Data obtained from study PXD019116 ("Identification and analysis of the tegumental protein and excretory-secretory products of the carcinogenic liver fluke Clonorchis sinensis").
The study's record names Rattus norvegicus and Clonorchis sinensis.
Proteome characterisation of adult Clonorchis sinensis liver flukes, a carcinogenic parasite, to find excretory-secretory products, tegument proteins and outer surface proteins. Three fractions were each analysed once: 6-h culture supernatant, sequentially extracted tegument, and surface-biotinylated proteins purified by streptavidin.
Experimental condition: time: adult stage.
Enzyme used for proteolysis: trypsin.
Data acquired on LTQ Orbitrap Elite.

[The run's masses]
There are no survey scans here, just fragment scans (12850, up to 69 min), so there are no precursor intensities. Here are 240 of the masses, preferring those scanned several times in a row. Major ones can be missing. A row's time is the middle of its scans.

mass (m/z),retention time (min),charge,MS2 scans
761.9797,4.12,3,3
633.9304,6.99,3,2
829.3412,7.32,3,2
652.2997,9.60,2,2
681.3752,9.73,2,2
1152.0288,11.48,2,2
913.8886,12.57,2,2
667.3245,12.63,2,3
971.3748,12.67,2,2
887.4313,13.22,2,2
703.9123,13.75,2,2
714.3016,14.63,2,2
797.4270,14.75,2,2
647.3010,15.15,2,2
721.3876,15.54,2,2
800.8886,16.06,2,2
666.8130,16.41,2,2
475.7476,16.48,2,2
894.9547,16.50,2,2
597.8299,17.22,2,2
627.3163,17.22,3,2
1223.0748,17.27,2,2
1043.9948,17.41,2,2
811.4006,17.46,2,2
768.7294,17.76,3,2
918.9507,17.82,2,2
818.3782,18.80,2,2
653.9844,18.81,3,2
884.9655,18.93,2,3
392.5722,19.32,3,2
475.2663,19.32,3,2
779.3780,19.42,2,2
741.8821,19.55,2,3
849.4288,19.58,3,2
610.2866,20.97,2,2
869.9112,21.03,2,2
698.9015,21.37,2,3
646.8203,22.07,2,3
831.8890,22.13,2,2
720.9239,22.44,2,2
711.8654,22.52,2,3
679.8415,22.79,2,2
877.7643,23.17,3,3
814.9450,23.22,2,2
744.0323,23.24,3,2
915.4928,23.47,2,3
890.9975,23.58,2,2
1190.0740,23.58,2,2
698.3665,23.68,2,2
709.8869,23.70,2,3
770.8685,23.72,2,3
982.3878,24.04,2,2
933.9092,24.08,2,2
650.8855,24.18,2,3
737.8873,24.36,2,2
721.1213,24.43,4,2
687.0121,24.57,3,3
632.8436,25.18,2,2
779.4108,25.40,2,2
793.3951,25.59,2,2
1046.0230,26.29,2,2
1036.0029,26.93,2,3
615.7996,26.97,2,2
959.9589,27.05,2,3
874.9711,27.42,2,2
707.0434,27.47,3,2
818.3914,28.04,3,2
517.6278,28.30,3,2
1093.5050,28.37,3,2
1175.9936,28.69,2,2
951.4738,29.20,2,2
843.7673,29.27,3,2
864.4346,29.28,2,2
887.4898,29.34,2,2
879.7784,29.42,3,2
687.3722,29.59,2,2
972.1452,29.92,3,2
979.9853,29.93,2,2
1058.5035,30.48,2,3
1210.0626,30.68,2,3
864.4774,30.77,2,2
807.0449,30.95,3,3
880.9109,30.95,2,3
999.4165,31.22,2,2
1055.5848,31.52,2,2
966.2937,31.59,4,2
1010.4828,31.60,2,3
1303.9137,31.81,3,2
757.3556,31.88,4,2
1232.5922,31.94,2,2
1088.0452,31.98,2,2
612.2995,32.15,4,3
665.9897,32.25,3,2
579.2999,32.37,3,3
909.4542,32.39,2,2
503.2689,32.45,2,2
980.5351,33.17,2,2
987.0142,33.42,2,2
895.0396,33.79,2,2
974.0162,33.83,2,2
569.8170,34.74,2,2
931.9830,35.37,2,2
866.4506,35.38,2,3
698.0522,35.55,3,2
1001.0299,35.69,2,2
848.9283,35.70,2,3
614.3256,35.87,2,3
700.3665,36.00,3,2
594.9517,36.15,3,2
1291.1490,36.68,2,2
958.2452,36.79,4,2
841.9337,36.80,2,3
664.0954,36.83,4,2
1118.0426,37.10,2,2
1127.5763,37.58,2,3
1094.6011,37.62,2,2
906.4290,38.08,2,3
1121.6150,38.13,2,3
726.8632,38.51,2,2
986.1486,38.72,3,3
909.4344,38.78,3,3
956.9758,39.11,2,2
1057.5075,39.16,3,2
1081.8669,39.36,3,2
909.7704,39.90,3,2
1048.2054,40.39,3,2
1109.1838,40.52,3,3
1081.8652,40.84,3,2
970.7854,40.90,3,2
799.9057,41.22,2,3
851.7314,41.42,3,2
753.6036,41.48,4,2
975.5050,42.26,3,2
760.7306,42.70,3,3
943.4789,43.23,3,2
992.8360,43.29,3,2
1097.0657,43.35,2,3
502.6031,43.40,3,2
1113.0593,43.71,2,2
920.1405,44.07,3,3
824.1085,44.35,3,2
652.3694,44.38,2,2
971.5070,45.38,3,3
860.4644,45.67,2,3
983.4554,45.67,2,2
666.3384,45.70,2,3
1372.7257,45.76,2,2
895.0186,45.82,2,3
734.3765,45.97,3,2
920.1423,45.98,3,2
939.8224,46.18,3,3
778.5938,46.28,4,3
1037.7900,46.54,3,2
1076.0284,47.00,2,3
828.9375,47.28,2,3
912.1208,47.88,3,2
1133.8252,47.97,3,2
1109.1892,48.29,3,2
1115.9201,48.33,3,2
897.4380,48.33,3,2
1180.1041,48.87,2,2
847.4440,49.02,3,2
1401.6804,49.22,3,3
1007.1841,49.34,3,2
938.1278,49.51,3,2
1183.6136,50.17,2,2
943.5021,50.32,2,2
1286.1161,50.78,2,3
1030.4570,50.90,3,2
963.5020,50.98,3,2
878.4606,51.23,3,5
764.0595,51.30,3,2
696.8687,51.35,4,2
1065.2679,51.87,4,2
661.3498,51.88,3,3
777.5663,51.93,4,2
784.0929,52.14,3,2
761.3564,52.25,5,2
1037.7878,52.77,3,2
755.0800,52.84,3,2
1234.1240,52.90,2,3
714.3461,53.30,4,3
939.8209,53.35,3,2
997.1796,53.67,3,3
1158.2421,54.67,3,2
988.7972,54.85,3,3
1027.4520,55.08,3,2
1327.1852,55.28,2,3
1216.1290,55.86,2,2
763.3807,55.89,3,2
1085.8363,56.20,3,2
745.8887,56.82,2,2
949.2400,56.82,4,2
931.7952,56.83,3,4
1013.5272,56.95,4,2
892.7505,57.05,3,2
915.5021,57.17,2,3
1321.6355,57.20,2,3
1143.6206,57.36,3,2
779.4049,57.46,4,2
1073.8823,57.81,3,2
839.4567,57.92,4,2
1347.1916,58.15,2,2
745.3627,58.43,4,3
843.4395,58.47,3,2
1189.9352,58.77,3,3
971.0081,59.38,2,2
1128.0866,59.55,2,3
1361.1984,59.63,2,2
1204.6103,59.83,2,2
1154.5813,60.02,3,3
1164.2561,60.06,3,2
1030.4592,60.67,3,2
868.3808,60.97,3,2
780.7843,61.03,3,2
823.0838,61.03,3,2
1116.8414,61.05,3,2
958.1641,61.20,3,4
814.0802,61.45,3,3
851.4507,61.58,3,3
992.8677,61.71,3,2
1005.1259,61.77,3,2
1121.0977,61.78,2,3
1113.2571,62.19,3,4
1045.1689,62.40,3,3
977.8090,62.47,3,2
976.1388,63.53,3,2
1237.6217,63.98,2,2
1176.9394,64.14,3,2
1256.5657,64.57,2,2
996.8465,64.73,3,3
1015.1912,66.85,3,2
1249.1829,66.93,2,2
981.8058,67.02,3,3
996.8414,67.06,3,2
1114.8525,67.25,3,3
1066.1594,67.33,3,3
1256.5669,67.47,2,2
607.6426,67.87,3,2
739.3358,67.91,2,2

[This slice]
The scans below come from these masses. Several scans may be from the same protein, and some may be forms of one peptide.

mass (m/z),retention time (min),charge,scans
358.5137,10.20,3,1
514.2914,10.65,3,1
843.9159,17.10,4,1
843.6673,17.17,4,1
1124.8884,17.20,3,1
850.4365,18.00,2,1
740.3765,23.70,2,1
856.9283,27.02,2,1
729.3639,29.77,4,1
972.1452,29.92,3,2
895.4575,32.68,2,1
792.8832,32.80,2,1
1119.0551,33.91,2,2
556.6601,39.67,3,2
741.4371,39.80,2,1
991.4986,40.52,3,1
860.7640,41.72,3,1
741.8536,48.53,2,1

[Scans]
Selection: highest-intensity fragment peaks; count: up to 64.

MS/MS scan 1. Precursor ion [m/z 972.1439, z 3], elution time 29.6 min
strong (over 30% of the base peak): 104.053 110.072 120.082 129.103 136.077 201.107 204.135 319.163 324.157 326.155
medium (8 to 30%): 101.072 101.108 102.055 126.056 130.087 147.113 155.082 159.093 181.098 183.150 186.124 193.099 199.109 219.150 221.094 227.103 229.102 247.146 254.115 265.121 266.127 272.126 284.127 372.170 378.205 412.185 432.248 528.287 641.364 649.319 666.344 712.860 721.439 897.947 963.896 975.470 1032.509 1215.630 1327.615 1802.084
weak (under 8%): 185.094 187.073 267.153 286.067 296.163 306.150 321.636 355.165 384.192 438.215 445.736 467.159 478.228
Ranking:
1. MPPEPGEQSPIHQIQHAWNAAYIDGK (very likely)
Peak identities:
101.072: imm. Q
101.108: imm. K
102.055: imm. E
104.053: imm. M
110.072: imm. H
129.103: y(1)-H2O
130.087: y(1)-NH3
136.077: imm. Y
147.113: y(1)
155.082: int. PG
159.093: imm. W
185.094: int. SP
186.124: y(2)-H2O
187.073: int. GE
199.109: int. PE-CO
201.107: a(2)
204.135: y(2)
227.103: int. PE
229.102: b(2)
266.127: int. HQ
284.127: int. EPG
319.163: y(3)
324.157: int. PPE
326.155: b(3)
372.170: int. AWN
412.185: int. PGEQ
432.248: y(4)
649.319: y(6)-NH3
666.344: y(6)

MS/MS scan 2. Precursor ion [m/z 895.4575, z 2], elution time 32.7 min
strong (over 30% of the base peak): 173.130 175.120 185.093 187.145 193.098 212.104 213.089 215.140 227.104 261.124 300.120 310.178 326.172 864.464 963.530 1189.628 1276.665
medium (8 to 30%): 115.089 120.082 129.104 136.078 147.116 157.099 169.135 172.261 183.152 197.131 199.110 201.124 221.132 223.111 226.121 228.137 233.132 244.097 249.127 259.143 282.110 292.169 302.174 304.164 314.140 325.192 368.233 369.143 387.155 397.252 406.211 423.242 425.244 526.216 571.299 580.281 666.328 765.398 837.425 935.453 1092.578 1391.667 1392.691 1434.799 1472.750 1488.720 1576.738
Ranking:
1. TLSPDSPEVVVNEFTR (near certain)
Peak identities:
120.082: imm. F
175.120: y(1)
187.145: a(2)
197.131: b(2)-H2O
215.140: b(2)
259.143: y(2)-NH3
282.110: int. SPD-H2O
300.120: int. SPD
302.174: b(3)
326.172: int. PEV
387.155: int. SPDS
406.211: y(3)-NH3
423.242: y(3)
425.244: int. PEVV
526.216: int. PDSPE
666.328: y(5)
765.398: y(6)
864.464: y(7)
963.530: y(8)
1092.578: y(9)
1189.628: y(10)
1276.665: y(11)
1488.720: y(13)

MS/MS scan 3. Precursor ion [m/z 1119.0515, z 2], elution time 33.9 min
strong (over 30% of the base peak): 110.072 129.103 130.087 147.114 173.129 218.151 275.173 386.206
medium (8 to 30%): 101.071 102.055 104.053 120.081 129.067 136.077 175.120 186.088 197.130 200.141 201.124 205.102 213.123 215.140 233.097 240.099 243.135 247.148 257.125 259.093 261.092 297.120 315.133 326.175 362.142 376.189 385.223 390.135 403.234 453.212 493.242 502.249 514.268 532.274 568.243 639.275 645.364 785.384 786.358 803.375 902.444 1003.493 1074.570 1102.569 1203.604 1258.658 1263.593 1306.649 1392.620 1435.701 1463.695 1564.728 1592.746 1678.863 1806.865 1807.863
Ranking:
1. SIPTDRDAFVTMEELEQGAK (near certain)
Peak identities:
101.071: imm. Q
102.055: imm. E
104.053: imm. M
120.081: imm. F
129.067: int. GA
129.103: y(1)-H2O
130.087: y(1)-NH3
147.114: y(1)
173.129: a(2)
186.088: int. QG
200.141: y(2)-H2O
201.124: b(2)
205.102: int. TM-CO
215.140: int. EL-CO
218.151: y(2)
233.097: int. TM
243.135: int. EL
247.148: int. FV
257.125: int. QGA
259.093: int. EE
261.092: int. ME
275.173: y(3)
297.120: int. EQG-H2O
315.133: int. EQG
362.142: int. TME
385.223: y(4)-H2O
386.206: y(4)-NH3
390.135: int. MEE
403.234: y(4)
514.268: y(5)-H2O
532.274: y(5)
645.364: y(6)
785.384: b(7)
1003.493: b(9)
1074.570: a(10)
1102.569: b(10)
1203.604: b(11)
1435.701: y(13)-NH3
1463.695: b(13)
1592.746: b(14)

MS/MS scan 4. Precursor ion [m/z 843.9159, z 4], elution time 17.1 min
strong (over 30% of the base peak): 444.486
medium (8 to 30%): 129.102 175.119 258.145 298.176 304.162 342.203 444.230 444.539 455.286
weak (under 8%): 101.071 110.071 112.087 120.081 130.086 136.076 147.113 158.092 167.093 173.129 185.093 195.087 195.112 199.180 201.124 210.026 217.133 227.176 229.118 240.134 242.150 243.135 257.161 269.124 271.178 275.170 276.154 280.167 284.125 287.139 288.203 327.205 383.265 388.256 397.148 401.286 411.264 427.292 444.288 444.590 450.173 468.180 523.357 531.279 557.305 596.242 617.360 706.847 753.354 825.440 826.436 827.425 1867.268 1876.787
Ranking:
1. GHDSAQPSEKPGSINIPPFPPTAQSHYGPTEK picked at isotope +1 (likely)
2. GHDSAQPSEKPGSIN[+0.9840]IPPFPPTAQSHYGPTEK (long shot)
A deamidated peptide is hard to tell from a heavier isotope of the unmodified one.
Peak identities for the first candidate:
101.071: imm. Q
110.071: imm. H
120.081: imm. F
129.102: y(1)-H2O
130.086: y(1)-NH3
136.076: imm. Y
147.113: y(1)
167.093: a(2)
195.087: b(2)
229.118: y(4)-NH3^2+
258.145: y(2)-H2O
276.154: y(2)
397.148: b(4)
450.173: b(5)-H2O
468.180: b(5)
531.279: y(5)
596.242: b(6)
706.847: y(13)^2+
753.354: b(15)^2+

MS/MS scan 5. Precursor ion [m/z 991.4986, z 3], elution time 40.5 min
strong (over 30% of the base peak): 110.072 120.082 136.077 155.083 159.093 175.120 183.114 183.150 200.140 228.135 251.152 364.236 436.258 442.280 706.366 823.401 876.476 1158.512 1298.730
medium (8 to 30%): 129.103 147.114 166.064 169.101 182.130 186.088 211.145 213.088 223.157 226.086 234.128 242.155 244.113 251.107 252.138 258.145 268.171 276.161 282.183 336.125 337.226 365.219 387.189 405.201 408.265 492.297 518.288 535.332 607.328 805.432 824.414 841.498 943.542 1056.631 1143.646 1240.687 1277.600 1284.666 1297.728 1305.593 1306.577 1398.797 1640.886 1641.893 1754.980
Ranking:
1. LHLQDTDYGDFLANEPGPLAVSTIEEK (near certain)
Peak identities:
110.072: imm. H
120.082: imm. F
129.103: y(1)-H2O
136.077: imm. Y
147.114: y(1)
155.083: int. PG
183.150: int. PL-CO
186.088: int. AN
211.145: int. PL
223.157: a(2)
251.152: b(2)
252.138: int. PGP
258.145: y(2)-H2O
276.161: y(2)
282.183: int. PLA
364.236: b(3)
365.219: int. PGPL
387.189: y(3)-H2O
405.201: y(3)
436.258: int. PGPLA
492.297: b(4)
518.288: y(4)
607.328: b(5)
706.366: y(6)
805.432: y(7)
823.401: b(7)
876.476: y(8)
1143.646: y(11)
1158.512: b(10)
1240.687: y(12)
1305.593: b(11)

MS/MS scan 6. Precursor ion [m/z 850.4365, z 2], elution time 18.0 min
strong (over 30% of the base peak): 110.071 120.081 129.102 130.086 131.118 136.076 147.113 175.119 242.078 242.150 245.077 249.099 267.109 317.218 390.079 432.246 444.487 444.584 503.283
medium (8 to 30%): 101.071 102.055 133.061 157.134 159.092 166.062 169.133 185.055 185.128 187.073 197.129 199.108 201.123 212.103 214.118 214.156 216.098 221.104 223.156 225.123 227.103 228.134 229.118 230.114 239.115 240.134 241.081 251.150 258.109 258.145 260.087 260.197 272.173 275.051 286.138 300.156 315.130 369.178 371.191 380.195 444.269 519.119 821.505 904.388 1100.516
Ranking:
1. IQEGVLDVNNDAN[+0.9840]GIK (very likely)
Peak identities:
101.071: imm. Q
102.055: imm. E
129.102: y(1)-H2O
130.086: y(1)-NH3
147.113: y(1)
214.156: a(2)
225.123: b(2)-NH3
242.150: b(2)
260.197: y(2)
286.138: int. EGV
315.130: int. QEG
317.218: y(3)
371.191: b(3)
432.246: y(4)
503.283: y(5)

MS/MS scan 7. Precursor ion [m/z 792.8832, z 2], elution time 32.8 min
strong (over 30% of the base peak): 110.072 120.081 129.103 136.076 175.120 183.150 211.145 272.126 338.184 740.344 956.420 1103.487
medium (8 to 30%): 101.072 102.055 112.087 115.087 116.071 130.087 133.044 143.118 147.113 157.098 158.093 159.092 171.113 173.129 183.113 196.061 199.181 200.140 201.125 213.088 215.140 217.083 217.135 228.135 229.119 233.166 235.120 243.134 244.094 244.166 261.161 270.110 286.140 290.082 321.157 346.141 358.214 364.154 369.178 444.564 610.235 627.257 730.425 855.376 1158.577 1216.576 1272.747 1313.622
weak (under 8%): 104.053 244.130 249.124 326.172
Ranking:
1. VGDPLFTDIC[+57.0215]EYR (near certain)
Peak identities:
102.055: imm. E
112.087: imm. R-NH3
120.081: imm. F
129.103: a(2)
133.044: imm. C(cam)
136.076: imm. Y
157.098: b(2)
158.093: y(1)-NH3
175.120: y(1)
183.150: int. PL-CO
201.125: int. DI-CO
211.145: int. PL
213.088: int. DP
217.083: int. TD
229.119: int. DI
233.166: int. LF-CO
244.130: a(3)
249.124: int. FT
261.161: int. LF
270.110: int. GDP
272.126: b(3)
290.082: int. C[+57.0215]E
321.157: y(2)-NH3
326.172: int. DPL
338.184: y(2)
346.141: int. FTD-H2O
358.214: int. PLF
364.154: int. FTD
369.178: b(4)
610.235: y(4)-NH3
627.257: y(4)
740.344: y(5)
855.376: y(6)
956.420: y(7)
1103.487: y(8)
1216.576: y(9)
1313.622: y(10)

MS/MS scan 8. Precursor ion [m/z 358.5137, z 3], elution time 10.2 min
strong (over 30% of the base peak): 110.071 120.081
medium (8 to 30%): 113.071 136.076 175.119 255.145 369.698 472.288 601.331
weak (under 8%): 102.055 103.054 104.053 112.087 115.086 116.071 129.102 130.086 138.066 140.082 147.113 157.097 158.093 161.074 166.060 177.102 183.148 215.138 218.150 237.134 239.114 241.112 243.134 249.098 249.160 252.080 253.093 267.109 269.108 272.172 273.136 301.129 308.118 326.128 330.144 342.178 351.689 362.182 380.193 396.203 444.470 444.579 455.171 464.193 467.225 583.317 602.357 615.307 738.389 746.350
Ranking:
1. FGMHEISPR (near certain)
Peak identities:
102.055: imm. E
104.053: imm. M
110.071: imm. H
112.087: imm. R-NH3
120.081: imm. F
158.093: y(1)-NH3
175.119: y(1)
177.102: a(2)
215.138: int. EI-CO
239.114: int. HE-CO
241.112: int. MH-CO
243.134: int. EI
249.098: int. HE-H2O
255.145: y(2)-NH3
267.109: int. HE
269.108: int. MH
272.172: y(2)
326.128: int. GMH
342.178: y(3)-NH3
362.182: int. HEI-H2O
369.698: y(6)^2+
380.193: int. HEI
455.171: int. GMHE
467.225: int. HEIS
472.288: y(4)
583.317: y(5)-H2O
601.331: y(5)
738.389: y(6)

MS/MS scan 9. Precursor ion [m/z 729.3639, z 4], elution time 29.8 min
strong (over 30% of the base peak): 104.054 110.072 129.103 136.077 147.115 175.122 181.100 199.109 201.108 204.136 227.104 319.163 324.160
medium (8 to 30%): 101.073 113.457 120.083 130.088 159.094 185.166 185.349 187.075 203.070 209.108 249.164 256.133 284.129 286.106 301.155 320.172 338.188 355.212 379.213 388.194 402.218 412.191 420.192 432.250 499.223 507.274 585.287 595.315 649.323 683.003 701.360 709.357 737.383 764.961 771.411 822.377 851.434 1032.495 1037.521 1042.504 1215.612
Same neutral mass as scan 1, in a different charge state and at about the same time. Recurring here: scan 1's y(1), y(2), y(3) and y(4).
Ranking:
1. MPPEPGEQSPIHQIQHAWNAAYIDGK (very likely)
Peak identities:
101.073: imm. Q
104.054: imm. M
110.072: imm. H
129.103: y(1)-H2O
130.088: y(1)-NH3
136.077: imm. Y
147.115: y(1)
159.094: imm. W
187.075: int. GE
199.109: int. PE-CO
201.108: a(2)
204.136: y(2)
227.104: int. PE
284.129: int. EPG
301.155: y(3)-H2O
319.163: y(3)
324.160: int. PPE
379.213: int. IHQ
420.192: int. NAAY
432.250: y(4)
499.223: int. PGEQS
507.274: int. HQIQ
595.315: y(5)
649.323: y(6)-NH3
737.383: y(7)
851.434: y(8)
1032.495: b(18)^2+
1037.521: y(9)

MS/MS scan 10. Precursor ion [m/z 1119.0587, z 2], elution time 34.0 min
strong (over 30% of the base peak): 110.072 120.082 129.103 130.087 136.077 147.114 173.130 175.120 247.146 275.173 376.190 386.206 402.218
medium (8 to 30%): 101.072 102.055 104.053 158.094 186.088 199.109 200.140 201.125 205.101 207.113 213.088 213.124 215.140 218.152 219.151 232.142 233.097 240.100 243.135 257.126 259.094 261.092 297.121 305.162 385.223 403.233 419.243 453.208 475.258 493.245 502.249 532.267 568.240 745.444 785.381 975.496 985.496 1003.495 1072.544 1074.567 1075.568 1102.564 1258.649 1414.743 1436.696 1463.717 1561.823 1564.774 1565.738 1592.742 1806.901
Same precursor as scan 3 and at about the same time. Shared peaks include scan 3's b(7), b(9), b(10), b(14), y(1), y(2), y(3) and y(4).
Ranking:
1. SIPTDRDAFVTMEELEQGAK (near certain)
Peak identities:
101.072: imm. Q
102.055: imm. E
104.053: imm. M
120.082: imm. F
129.103: y(1)-H2O
130.087: y(1)-NH3
147.114: y(1)
173.130: a(2)
200.140: y(2)-H2O
201.125: b(2)
218.152: y(2)
257.126: int. QGA
275.173: y(3)
385.223: y(4)-H2O
386.206: y(4)-NH3
403.233: y(4)
785.381: b(7)
975.496: a(9)
1003.495: b(9)
1074.567: a(10)
1075.568: a(10) M+1
1102.564: b(10)
1592.742: b(14)

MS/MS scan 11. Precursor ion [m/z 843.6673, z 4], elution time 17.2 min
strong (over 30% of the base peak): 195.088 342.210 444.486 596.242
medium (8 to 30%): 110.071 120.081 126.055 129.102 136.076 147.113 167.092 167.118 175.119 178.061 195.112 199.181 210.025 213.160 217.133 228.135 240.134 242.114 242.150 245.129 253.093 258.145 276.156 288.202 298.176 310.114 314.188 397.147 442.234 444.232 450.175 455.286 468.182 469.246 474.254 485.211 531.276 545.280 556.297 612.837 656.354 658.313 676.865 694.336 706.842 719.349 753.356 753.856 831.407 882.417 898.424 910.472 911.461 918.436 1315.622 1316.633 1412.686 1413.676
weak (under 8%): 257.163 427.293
Ranking:
1. GHDSAQPSEKPGSINIPPFPPTAQSHYGPTEK (very likely)
Peak identities:
110.071: imm. H
120.081: imm. F
129.102: y(1)-H2O
136.076: imm. Y
147.113: y(1)
167.092: a(2)
167.118: int. PP-CO
195.088: b(2)
195.112: int. PP
217.133: int. PF-CO
228.135: int. IN
242.114: int. PGS
245.129: int. PF
253.093: int. HD
258.145: y(2)-H2O
276.156: y(2)
310.114: b(3)
397.147: b(4)
450.175: b(5)-H2O
468.182: b(5)
474.254: y(4)
531.276: y(5)
596.242: b(6)
658.313: y(12)^2+
694.336: y(6)
706.842: y(13)^2+
753.356: b(15)^2+
753.856: b(15)^2+ M+1
831.407: y(7)
898.424: b(18)-NH3^2+
918.436: y(8)
1315.622: y(12)
1316.633: y(12) M+1
1412.686: y(13)

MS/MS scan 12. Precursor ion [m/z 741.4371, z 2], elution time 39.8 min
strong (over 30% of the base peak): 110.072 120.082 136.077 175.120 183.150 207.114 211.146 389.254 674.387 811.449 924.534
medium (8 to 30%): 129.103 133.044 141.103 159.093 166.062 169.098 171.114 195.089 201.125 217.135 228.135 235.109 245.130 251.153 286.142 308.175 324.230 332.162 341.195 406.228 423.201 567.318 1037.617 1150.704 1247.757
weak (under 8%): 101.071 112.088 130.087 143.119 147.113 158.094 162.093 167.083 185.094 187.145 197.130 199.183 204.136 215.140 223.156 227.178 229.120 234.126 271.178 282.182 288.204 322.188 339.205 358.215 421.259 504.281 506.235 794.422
Ranking:
1. SFPIILHGLDTIR (near certain)
Peak identities:
110.072: imm. H
112.088: imm. R-NH3
120.082: imm. F
143.119: int. GL-CO
158.094: y(1)-NH3
171.114: int. GL
175.120: y(1)
183.150: int. PI-CO
187.145: int. TI-CO
195.089: int. HG
197.130: int. TI-H2O
199.183: int. II-CO
201.125: int. LD-CO
207.114: a(2)
211.146: int. PI
215.140: int. TI
217.135: int. FP-CO
223.156: int. LH-CO
227.178: int. II
229.120: int. LD
235.109: b(2)
245.130: int. FP
251.153: int. LH
271.178: y(2)-NH3
286.142: int. GLD
288.204: y(2)
308.175: int. LHG
324.230: int. PII
332.162: b(3)
358.215: int. FPI
389.254: y(3)
406.228: y(7)^2+
421.259: int. ILHG
423.201: int. HGLD
504.281: y(4)
674.387: y(6)
794.422: y(7)-NH3
811.449: y(7)
924.534: y(8)
1037.617: y(9)
1150.704: y(10)
1247.757: y(11)

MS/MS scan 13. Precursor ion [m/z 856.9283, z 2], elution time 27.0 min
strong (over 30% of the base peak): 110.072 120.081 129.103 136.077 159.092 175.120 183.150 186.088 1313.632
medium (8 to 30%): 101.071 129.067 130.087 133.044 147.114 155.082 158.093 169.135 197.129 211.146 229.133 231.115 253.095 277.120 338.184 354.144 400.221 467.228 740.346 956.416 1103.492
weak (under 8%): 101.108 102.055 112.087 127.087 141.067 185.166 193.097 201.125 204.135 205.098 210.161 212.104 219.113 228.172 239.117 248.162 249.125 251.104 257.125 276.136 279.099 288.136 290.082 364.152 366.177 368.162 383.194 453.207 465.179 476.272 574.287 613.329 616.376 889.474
Against scan 7, this peptide measures about 128.09 Da heavier. The peaks in common include scan 7's y(1), y(2), y(5), y(7), y(8) and y(10). Moved by the same mass: that scan's b(3) to 400.221 (b(4) here).
Ranking:
1. KVGDPLFTDIC[+57.0215]EYR (near certain)
Peak identities:
101.108: a(1)
102.055: imm. E
112.087: imm. R-NH3
120.081: imm. F
133.044: imm. C(cam)
136.077: imm. Y
158.093: y(1)-NH3
175.120: y(1)
210.161: b(2)-H2O
211.146: b(2)-NH3
228.172: b(2)
338.184: y(2)
364.152: int. FTD
383.194: b(4)-NH3
400.221: b(4)
467.228: y(3)
574.287: int. PLFTD
740.346: y(5)
956.416: y(7)
1103.492: y(8)
1313.632: y(10)

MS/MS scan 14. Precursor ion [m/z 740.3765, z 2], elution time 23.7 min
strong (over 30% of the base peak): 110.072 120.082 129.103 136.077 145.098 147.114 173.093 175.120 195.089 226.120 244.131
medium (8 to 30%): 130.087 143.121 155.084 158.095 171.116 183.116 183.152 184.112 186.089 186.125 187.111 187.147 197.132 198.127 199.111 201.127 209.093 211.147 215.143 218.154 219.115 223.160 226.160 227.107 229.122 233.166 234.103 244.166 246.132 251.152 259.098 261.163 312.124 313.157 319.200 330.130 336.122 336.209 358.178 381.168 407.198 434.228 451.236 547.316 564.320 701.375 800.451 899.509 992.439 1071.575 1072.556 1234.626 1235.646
Ranking:
1. TAANVEEAFIDTAK (near certain)
Peak identities:
120.082: imm. F
129.103: y(1)-H2O
130.087: y(1)-NH3
145.098: a(2)
147.114: y(1)
155.084: b(2)-H2O
173.093: b(2)
201.127: y(2)-NH3
218.154: y(2)
226.120: b(3)-H2O
244.131: b(3)
312.124: int. EEA-H2O
319.200: y(3)
330.130: int. EEA
358.178: b(4)
434.228: y(4)
547.316: y(5)

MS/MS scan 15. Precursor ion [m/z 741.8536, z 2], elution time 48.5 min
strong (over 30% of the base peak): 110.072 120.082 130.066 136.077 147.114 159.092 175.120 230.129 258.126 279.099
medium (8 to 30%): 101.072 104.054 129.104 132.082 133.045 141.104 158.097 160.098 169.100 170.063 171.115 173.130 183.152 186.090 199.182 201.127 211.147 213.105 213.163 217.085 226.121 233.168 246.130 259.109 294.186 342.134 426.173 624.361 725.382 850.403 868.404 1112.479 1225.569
Ranking:
1. WALFDSMWAAER (very likely)
Peak identities:
104.054: imm. M
120.082: imm. F
159.092: imm. W
160.098: imm. W M+1
175.120: y(1)
230.129: a(2)
258.126: b(2)
850.403: y(7)
1112.479: y(9)
1225.569: y(10)

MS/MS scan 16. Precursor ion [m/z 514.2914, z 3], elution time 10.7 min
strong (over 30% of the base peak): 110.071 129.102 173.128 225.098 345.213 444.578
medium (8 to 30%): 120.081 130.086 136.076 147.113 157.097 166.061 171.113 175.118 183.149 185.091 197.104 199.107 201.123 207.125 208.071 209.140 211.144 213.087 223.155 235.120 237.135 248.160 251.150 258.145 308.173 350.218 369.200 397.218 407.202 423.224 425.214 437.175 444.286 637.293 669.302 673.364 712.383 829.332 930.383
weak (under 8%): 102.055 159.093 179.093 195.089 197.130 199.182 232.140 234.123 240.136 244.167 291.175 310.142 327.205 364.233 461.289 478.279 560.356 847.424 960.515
Ranking:
1. TVSHPDPLIHVPTK (near certain)
Peak identities:
110.071: imm. H
129.102: y(1)-H2O
130.086: y(1)-NH3
147.113: y(1)
173.128: a(2)
201.123: b(2)
248.160: y(2)
291.175: y(5)^2+
310.142: b(6)-H2O^2+
327.205: y(3)-H2O
345.213: y(3)
350.218: int. IHV
364.233: int. LIH
397.218: a(4)
407.202: b(4)-H2O
423.224: int. PDPL
425.214: b(4)
437.175: int. SHPD
444.286: y(4)
461.289: int. PLIH
560.356: int. PLIHV
637.293: b(6)
673.364: int. PDPLIH
847.424: b(8)
960.515: b(9)

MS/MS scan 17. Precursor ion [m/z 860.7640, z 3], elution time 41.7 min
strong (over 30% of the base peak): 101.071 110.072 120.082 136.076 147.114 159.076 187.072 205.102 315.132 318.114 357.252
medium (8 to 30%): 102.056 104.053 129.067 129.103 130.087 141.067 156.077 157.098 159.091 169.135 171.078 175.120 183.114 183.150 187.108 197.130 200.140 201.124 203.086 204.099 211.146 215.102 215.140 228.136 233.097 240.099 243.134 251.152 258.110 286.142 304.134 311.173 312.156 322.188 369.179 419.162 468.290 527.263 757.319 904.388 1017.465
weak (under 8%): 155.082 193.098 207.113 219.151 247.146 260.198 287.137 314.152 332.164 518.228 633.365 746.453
Ranking:
1. GEQVTMADVFSTSSADAHLFEPIK (very likely)
Peak identities:
101.071: imm. Q
102.056: imm. E
104.053: imm. M
110.072: imm. H
120.082: imm. F
129.103: y(1)-H2O
130.087: y(1)-NH3
147.114: y(1)
159.076: a(2)
187.072: b(2)
258.110: int. ADA
260.198: y(2)
286.142: int. ADV
287.137: a(3)
304.134: int. TMA
315.132: b(3)
318.114: int. MAD
322.188: int. AHL
332.164: int. VTM
357.252: y(3)
419.162: int. TMAD
527.263: int. HLFE
633.365: y(5)
746.453: y(6)

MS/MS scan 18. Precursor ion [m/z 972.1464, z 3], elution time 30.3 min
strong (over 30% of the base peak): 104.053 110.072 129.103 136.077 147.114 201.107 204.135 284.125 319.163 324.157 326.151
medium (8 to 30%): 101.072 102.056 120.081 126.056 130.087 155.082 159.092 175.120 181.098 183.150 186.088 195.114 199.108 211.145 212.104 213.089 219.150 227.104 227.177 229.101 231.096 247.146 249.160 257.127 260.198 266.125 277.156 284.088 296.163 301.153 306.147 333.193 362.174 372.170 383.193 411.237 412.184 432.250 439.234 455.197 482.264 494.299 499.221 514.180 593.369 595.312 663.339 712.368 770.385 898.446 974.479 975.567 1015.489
The same precursor as scan 1. Recurring here: that scan's b(2), b(3), y(1), y(2), y(3) and y(4).
Ranking:
1. MPPEPGEQSPIHQIQHAWNAAYIDGK (very likely)
Peak identities:
101.072: imm. Q
102.056: imm. E
104.053: imm. M
110.072: imm. H
129.103: y(1)-H2O
130.087: y(1)-NH3
136.077: imm. Y
147.114: y(1)
155.082: int. PG
159.092: imm. W
183.150: int. PI-CO
186.088: int. NA
195.114: int. PP
199.108: int. PE-CO
201.107: a(2)
204.135: y(2)
211.145: int. PI
227.104: int. PE
229.101: b(2)
249.160: int. YI-CO
257.127: int. NAA
266.125: int. HQ
277.156: int. YI
284.125: int. EPG
301.153: y(3)-H2O
306.147: int. AAY
319.163: y(3)
324.157: int. PPE
326.151: b(3)
372.170: int. AWN
412.184: int. PGEQ
432.250: y(4)
455.197: b(4)
499.221: int. PGEQS
595.312: y(5)

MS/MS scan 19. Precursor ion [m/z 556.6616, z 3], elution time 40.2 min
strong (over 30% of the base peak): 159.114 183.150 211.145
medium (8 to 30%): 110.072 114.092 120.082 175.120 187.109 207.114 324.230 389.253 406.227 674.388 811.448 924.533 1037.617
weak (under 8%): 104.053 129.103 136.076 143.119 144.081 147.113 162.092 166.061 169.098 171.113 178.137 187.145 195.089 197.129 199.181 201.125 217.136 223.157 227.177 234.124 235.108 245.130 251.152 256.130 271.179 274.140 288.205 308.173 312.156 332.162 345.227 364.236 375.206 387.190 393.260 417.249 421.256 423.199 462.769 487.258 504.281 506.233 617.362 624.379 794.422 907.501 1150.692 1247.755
Relative to scan 12, this peptide measures about 186.10 Da heavier. Shared peaks include that scan's y(4), y(6), y(7), y(7)^2+, y(8), y(9), y(10) and y(11).
Ranking:
1. SVSFPIILHGLDTIR (near certain)
Peak identities:
110.072: imm. H
120.082: imm. F
143.119: int. GL-CO
159.114: a(2)
169.098: b(2)-H2O
171.113: int. GL
175.120: y(1)
183.150: int. PI-CO
187.109: b(2)
195.089: int. HG
199.181: int. II-CO
207.114: int. SF-CO
211.145: int. PI
217.136: int. FP-CO
223.157: int. LH-CO
227.177: int. II
235.108: int. SF
245.130: int. FP
251.152: int. LH
256.130: b(3)-H2O
271.179: y(2)-NH3
274.140: b(3)
288.205: y(2)
308.173: int. LHG
324.230: int. PII
332.162: int. SFP
364.236: int. ILH
387.190: int. GLDT
389.253: y(3)
406.227: y(7)^2+
421.256: int. ILHG
423.199: int. HGLD
462.769: y(8)^2+
487.258: y(4)-NH3
504.281: y(4)
617.362: y(5)
624.379: y(11)^2+
674.388: y(6)
794.422: y(7)-NH3
811.448: y(7)
907.501: y(8)-NH3
924.533: y(8)
1037.617: y(9)
1150.692: y(10)
1247.755: y(11)

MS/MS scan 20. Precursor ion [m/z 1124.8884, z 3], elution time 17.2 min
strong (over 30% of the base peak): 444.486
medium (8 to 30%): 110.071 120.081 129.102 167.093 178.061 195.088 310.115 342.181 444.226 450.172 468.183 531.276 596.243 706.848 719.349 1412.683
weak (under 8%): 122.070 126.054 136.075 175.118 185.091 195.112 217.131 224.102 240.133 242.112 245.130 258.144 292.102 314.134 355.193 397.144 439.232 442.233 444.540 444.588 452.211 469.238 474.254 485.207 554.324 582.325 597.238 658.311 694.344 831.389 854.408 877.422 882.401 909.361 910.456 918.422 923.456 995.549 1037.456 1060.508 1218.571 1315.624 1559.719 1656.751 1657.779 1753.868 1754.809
Ranking:
1. GHDSAQPSEKPGSINIPPFPPTAQSHYGPTEK picked at isotope +1 (likely)
2. GHDSAQPSEKPGSIN[+0.9840]IPPFPPTAQSHYGPTEK (long shot)
A deamidated peptide is hard to tell from a heavier isotope of the unmodified one.
Peak identities for the first candidate:
110.071: imm. H
120.081: imm. F
129.102: y(1)-H2O
136.075: imm. Y
167.093: a(2)
185.091: int. PS
195.088: b(2)
195.112: int. PP
217.131: int. PF-CO
224.102: int. PGS-H2O
242.112: int. PGS
245.130: int. PF
258.144: y(2)-H2O
292.102: b(3)-H2O
310.115: b(3)
314.134: int. PSE
342.181: int. PPF
397.144: b(4)
439.232: int. PPFP
450.172: b(5)-H2O
468.183: b(5)
469.238: int. PGSIN
474.254: y(4)
531.276: y(5)
582.325: int. PGSINI
596.243: b(6)
658.311: y(12)^2+
694.344: y(6)
706.848: y(13)^2+
831.389: y(7)
877.422: y(16)^2+
909.361: b(9)
918.422: y(8)
1037.456: b(10)
1218.571: y(11)
1315.624: y(12)
1412.683: y(13)
1559.719: y(14)
1657.779: y(31)^2+
1753.868: y(16)

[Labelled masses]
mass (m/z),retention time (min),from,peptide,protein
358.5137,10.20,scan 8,FGMHEISPR,Kyphoscoliosis peptidase (H2KTC4)
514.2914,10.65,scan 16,TVSHPDPLIHVPTK,Kyphoscoliosis peptidase (H2KTC4)
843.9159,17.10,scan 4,GHDSAQPSEKPGSINIPPFPPTAQSHYGPTEK picked at isotope +1 (uncertain),Kyphoscoliosis peptidase (H2KTC4)
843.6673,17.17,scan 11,GHDSAQPSEKPGSINIPPFPPTAQSHYGPTEK,Kyphoscoliosis peptidase (H2KTC4)
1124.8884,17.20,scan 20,GHDSAQPSEKPGSINIPPFPPTAQSHYGPTEK picked at isotope +1 (uncertain),Kyphoscoliosis peptidase (H2KTC4)
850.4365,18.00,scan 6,IQEGVLDVNNDAN[+0.9840]GIK,Ras- protein Rab-2A (A0A3R7ESK5)
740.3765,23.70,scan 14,TAANVEEAFIDTAK,Ras- protein Rab-2A (A0A3R7ESK5)
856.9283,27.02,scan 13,KVGDPLFTDIC[+57.0215]EYR,Kyphoscoliosis peptidase (H2KTC4)
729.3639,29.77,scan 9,MPPEPGEQSPIHQIQHAWNAAYIDGK,Kyphoscoliosis peptidase (H2KTC4)
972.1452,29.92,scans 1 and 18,MPPEPGEQSPIHQIQHAWNAAYIDGK,Kyphoscoliosis peptidase (H2KTC4)
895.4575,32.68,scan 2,TLSPDSPEVVVNEFTR,Kyphoscoliosis peptidase (H2KTC4)
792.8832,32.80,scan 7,VGDPLFTDIC[+57.0215]EYR,Kyphoscoliosis peptidase (H2KTC4)
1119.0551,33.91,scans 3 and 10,SIPTDRDAFVTMEELEQGAK,Kyphoscoliosis peptidase (H2KTC4)
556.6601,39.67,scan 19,SVSFPIILHGLDTIR,Uncharacterized protein (H2KPH5)
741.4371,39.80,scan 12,SFPIILHGLDTIR,Uncharacterized protein (H2KPH5)
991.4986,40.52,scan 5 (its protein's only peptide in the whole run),LHLQDTDYGDFLANEPGPLAVSTIEEK,V-type proton ATPase subunit d 2 (G7YS88) (rests on one peptide)
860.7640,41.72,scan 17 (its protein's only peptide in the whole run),GEQVTMADVFSTSSADAHLFEPIK,Pyrroline-5-carboxylate reductase (A0A8T1MEU0) (rests on one peptide)
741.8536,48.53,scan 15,WALFDSMWAAER,Kyphoscoliosis peptidase (H2KTC4)

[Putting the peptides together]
- Scans 1, 2, 3, 4, 7, 8, 9, 10, 11, 13, 15, 16, 18 and 20: 9 peptides of Kyphoscoliosis peptidase (CLF_102136, H2KTC4). These scans cover residues 172-191, 207-222, 265-302, 427-435, 459-472, 477-508 and 671-684 of its 875 residues.
- Scans 6 and 14: 2 peptides of Ras- protein Rab-2A (CSKR_110527, A0A3R7ESK5). These scans cover residues 284-297 and 303-318 of its 345 residues.
- Scans 12 and 19: 2 peptides of Uncharacterized protein (CLF_101998, H2KPH5). These scans cover residues 195-209 of its 280 residues.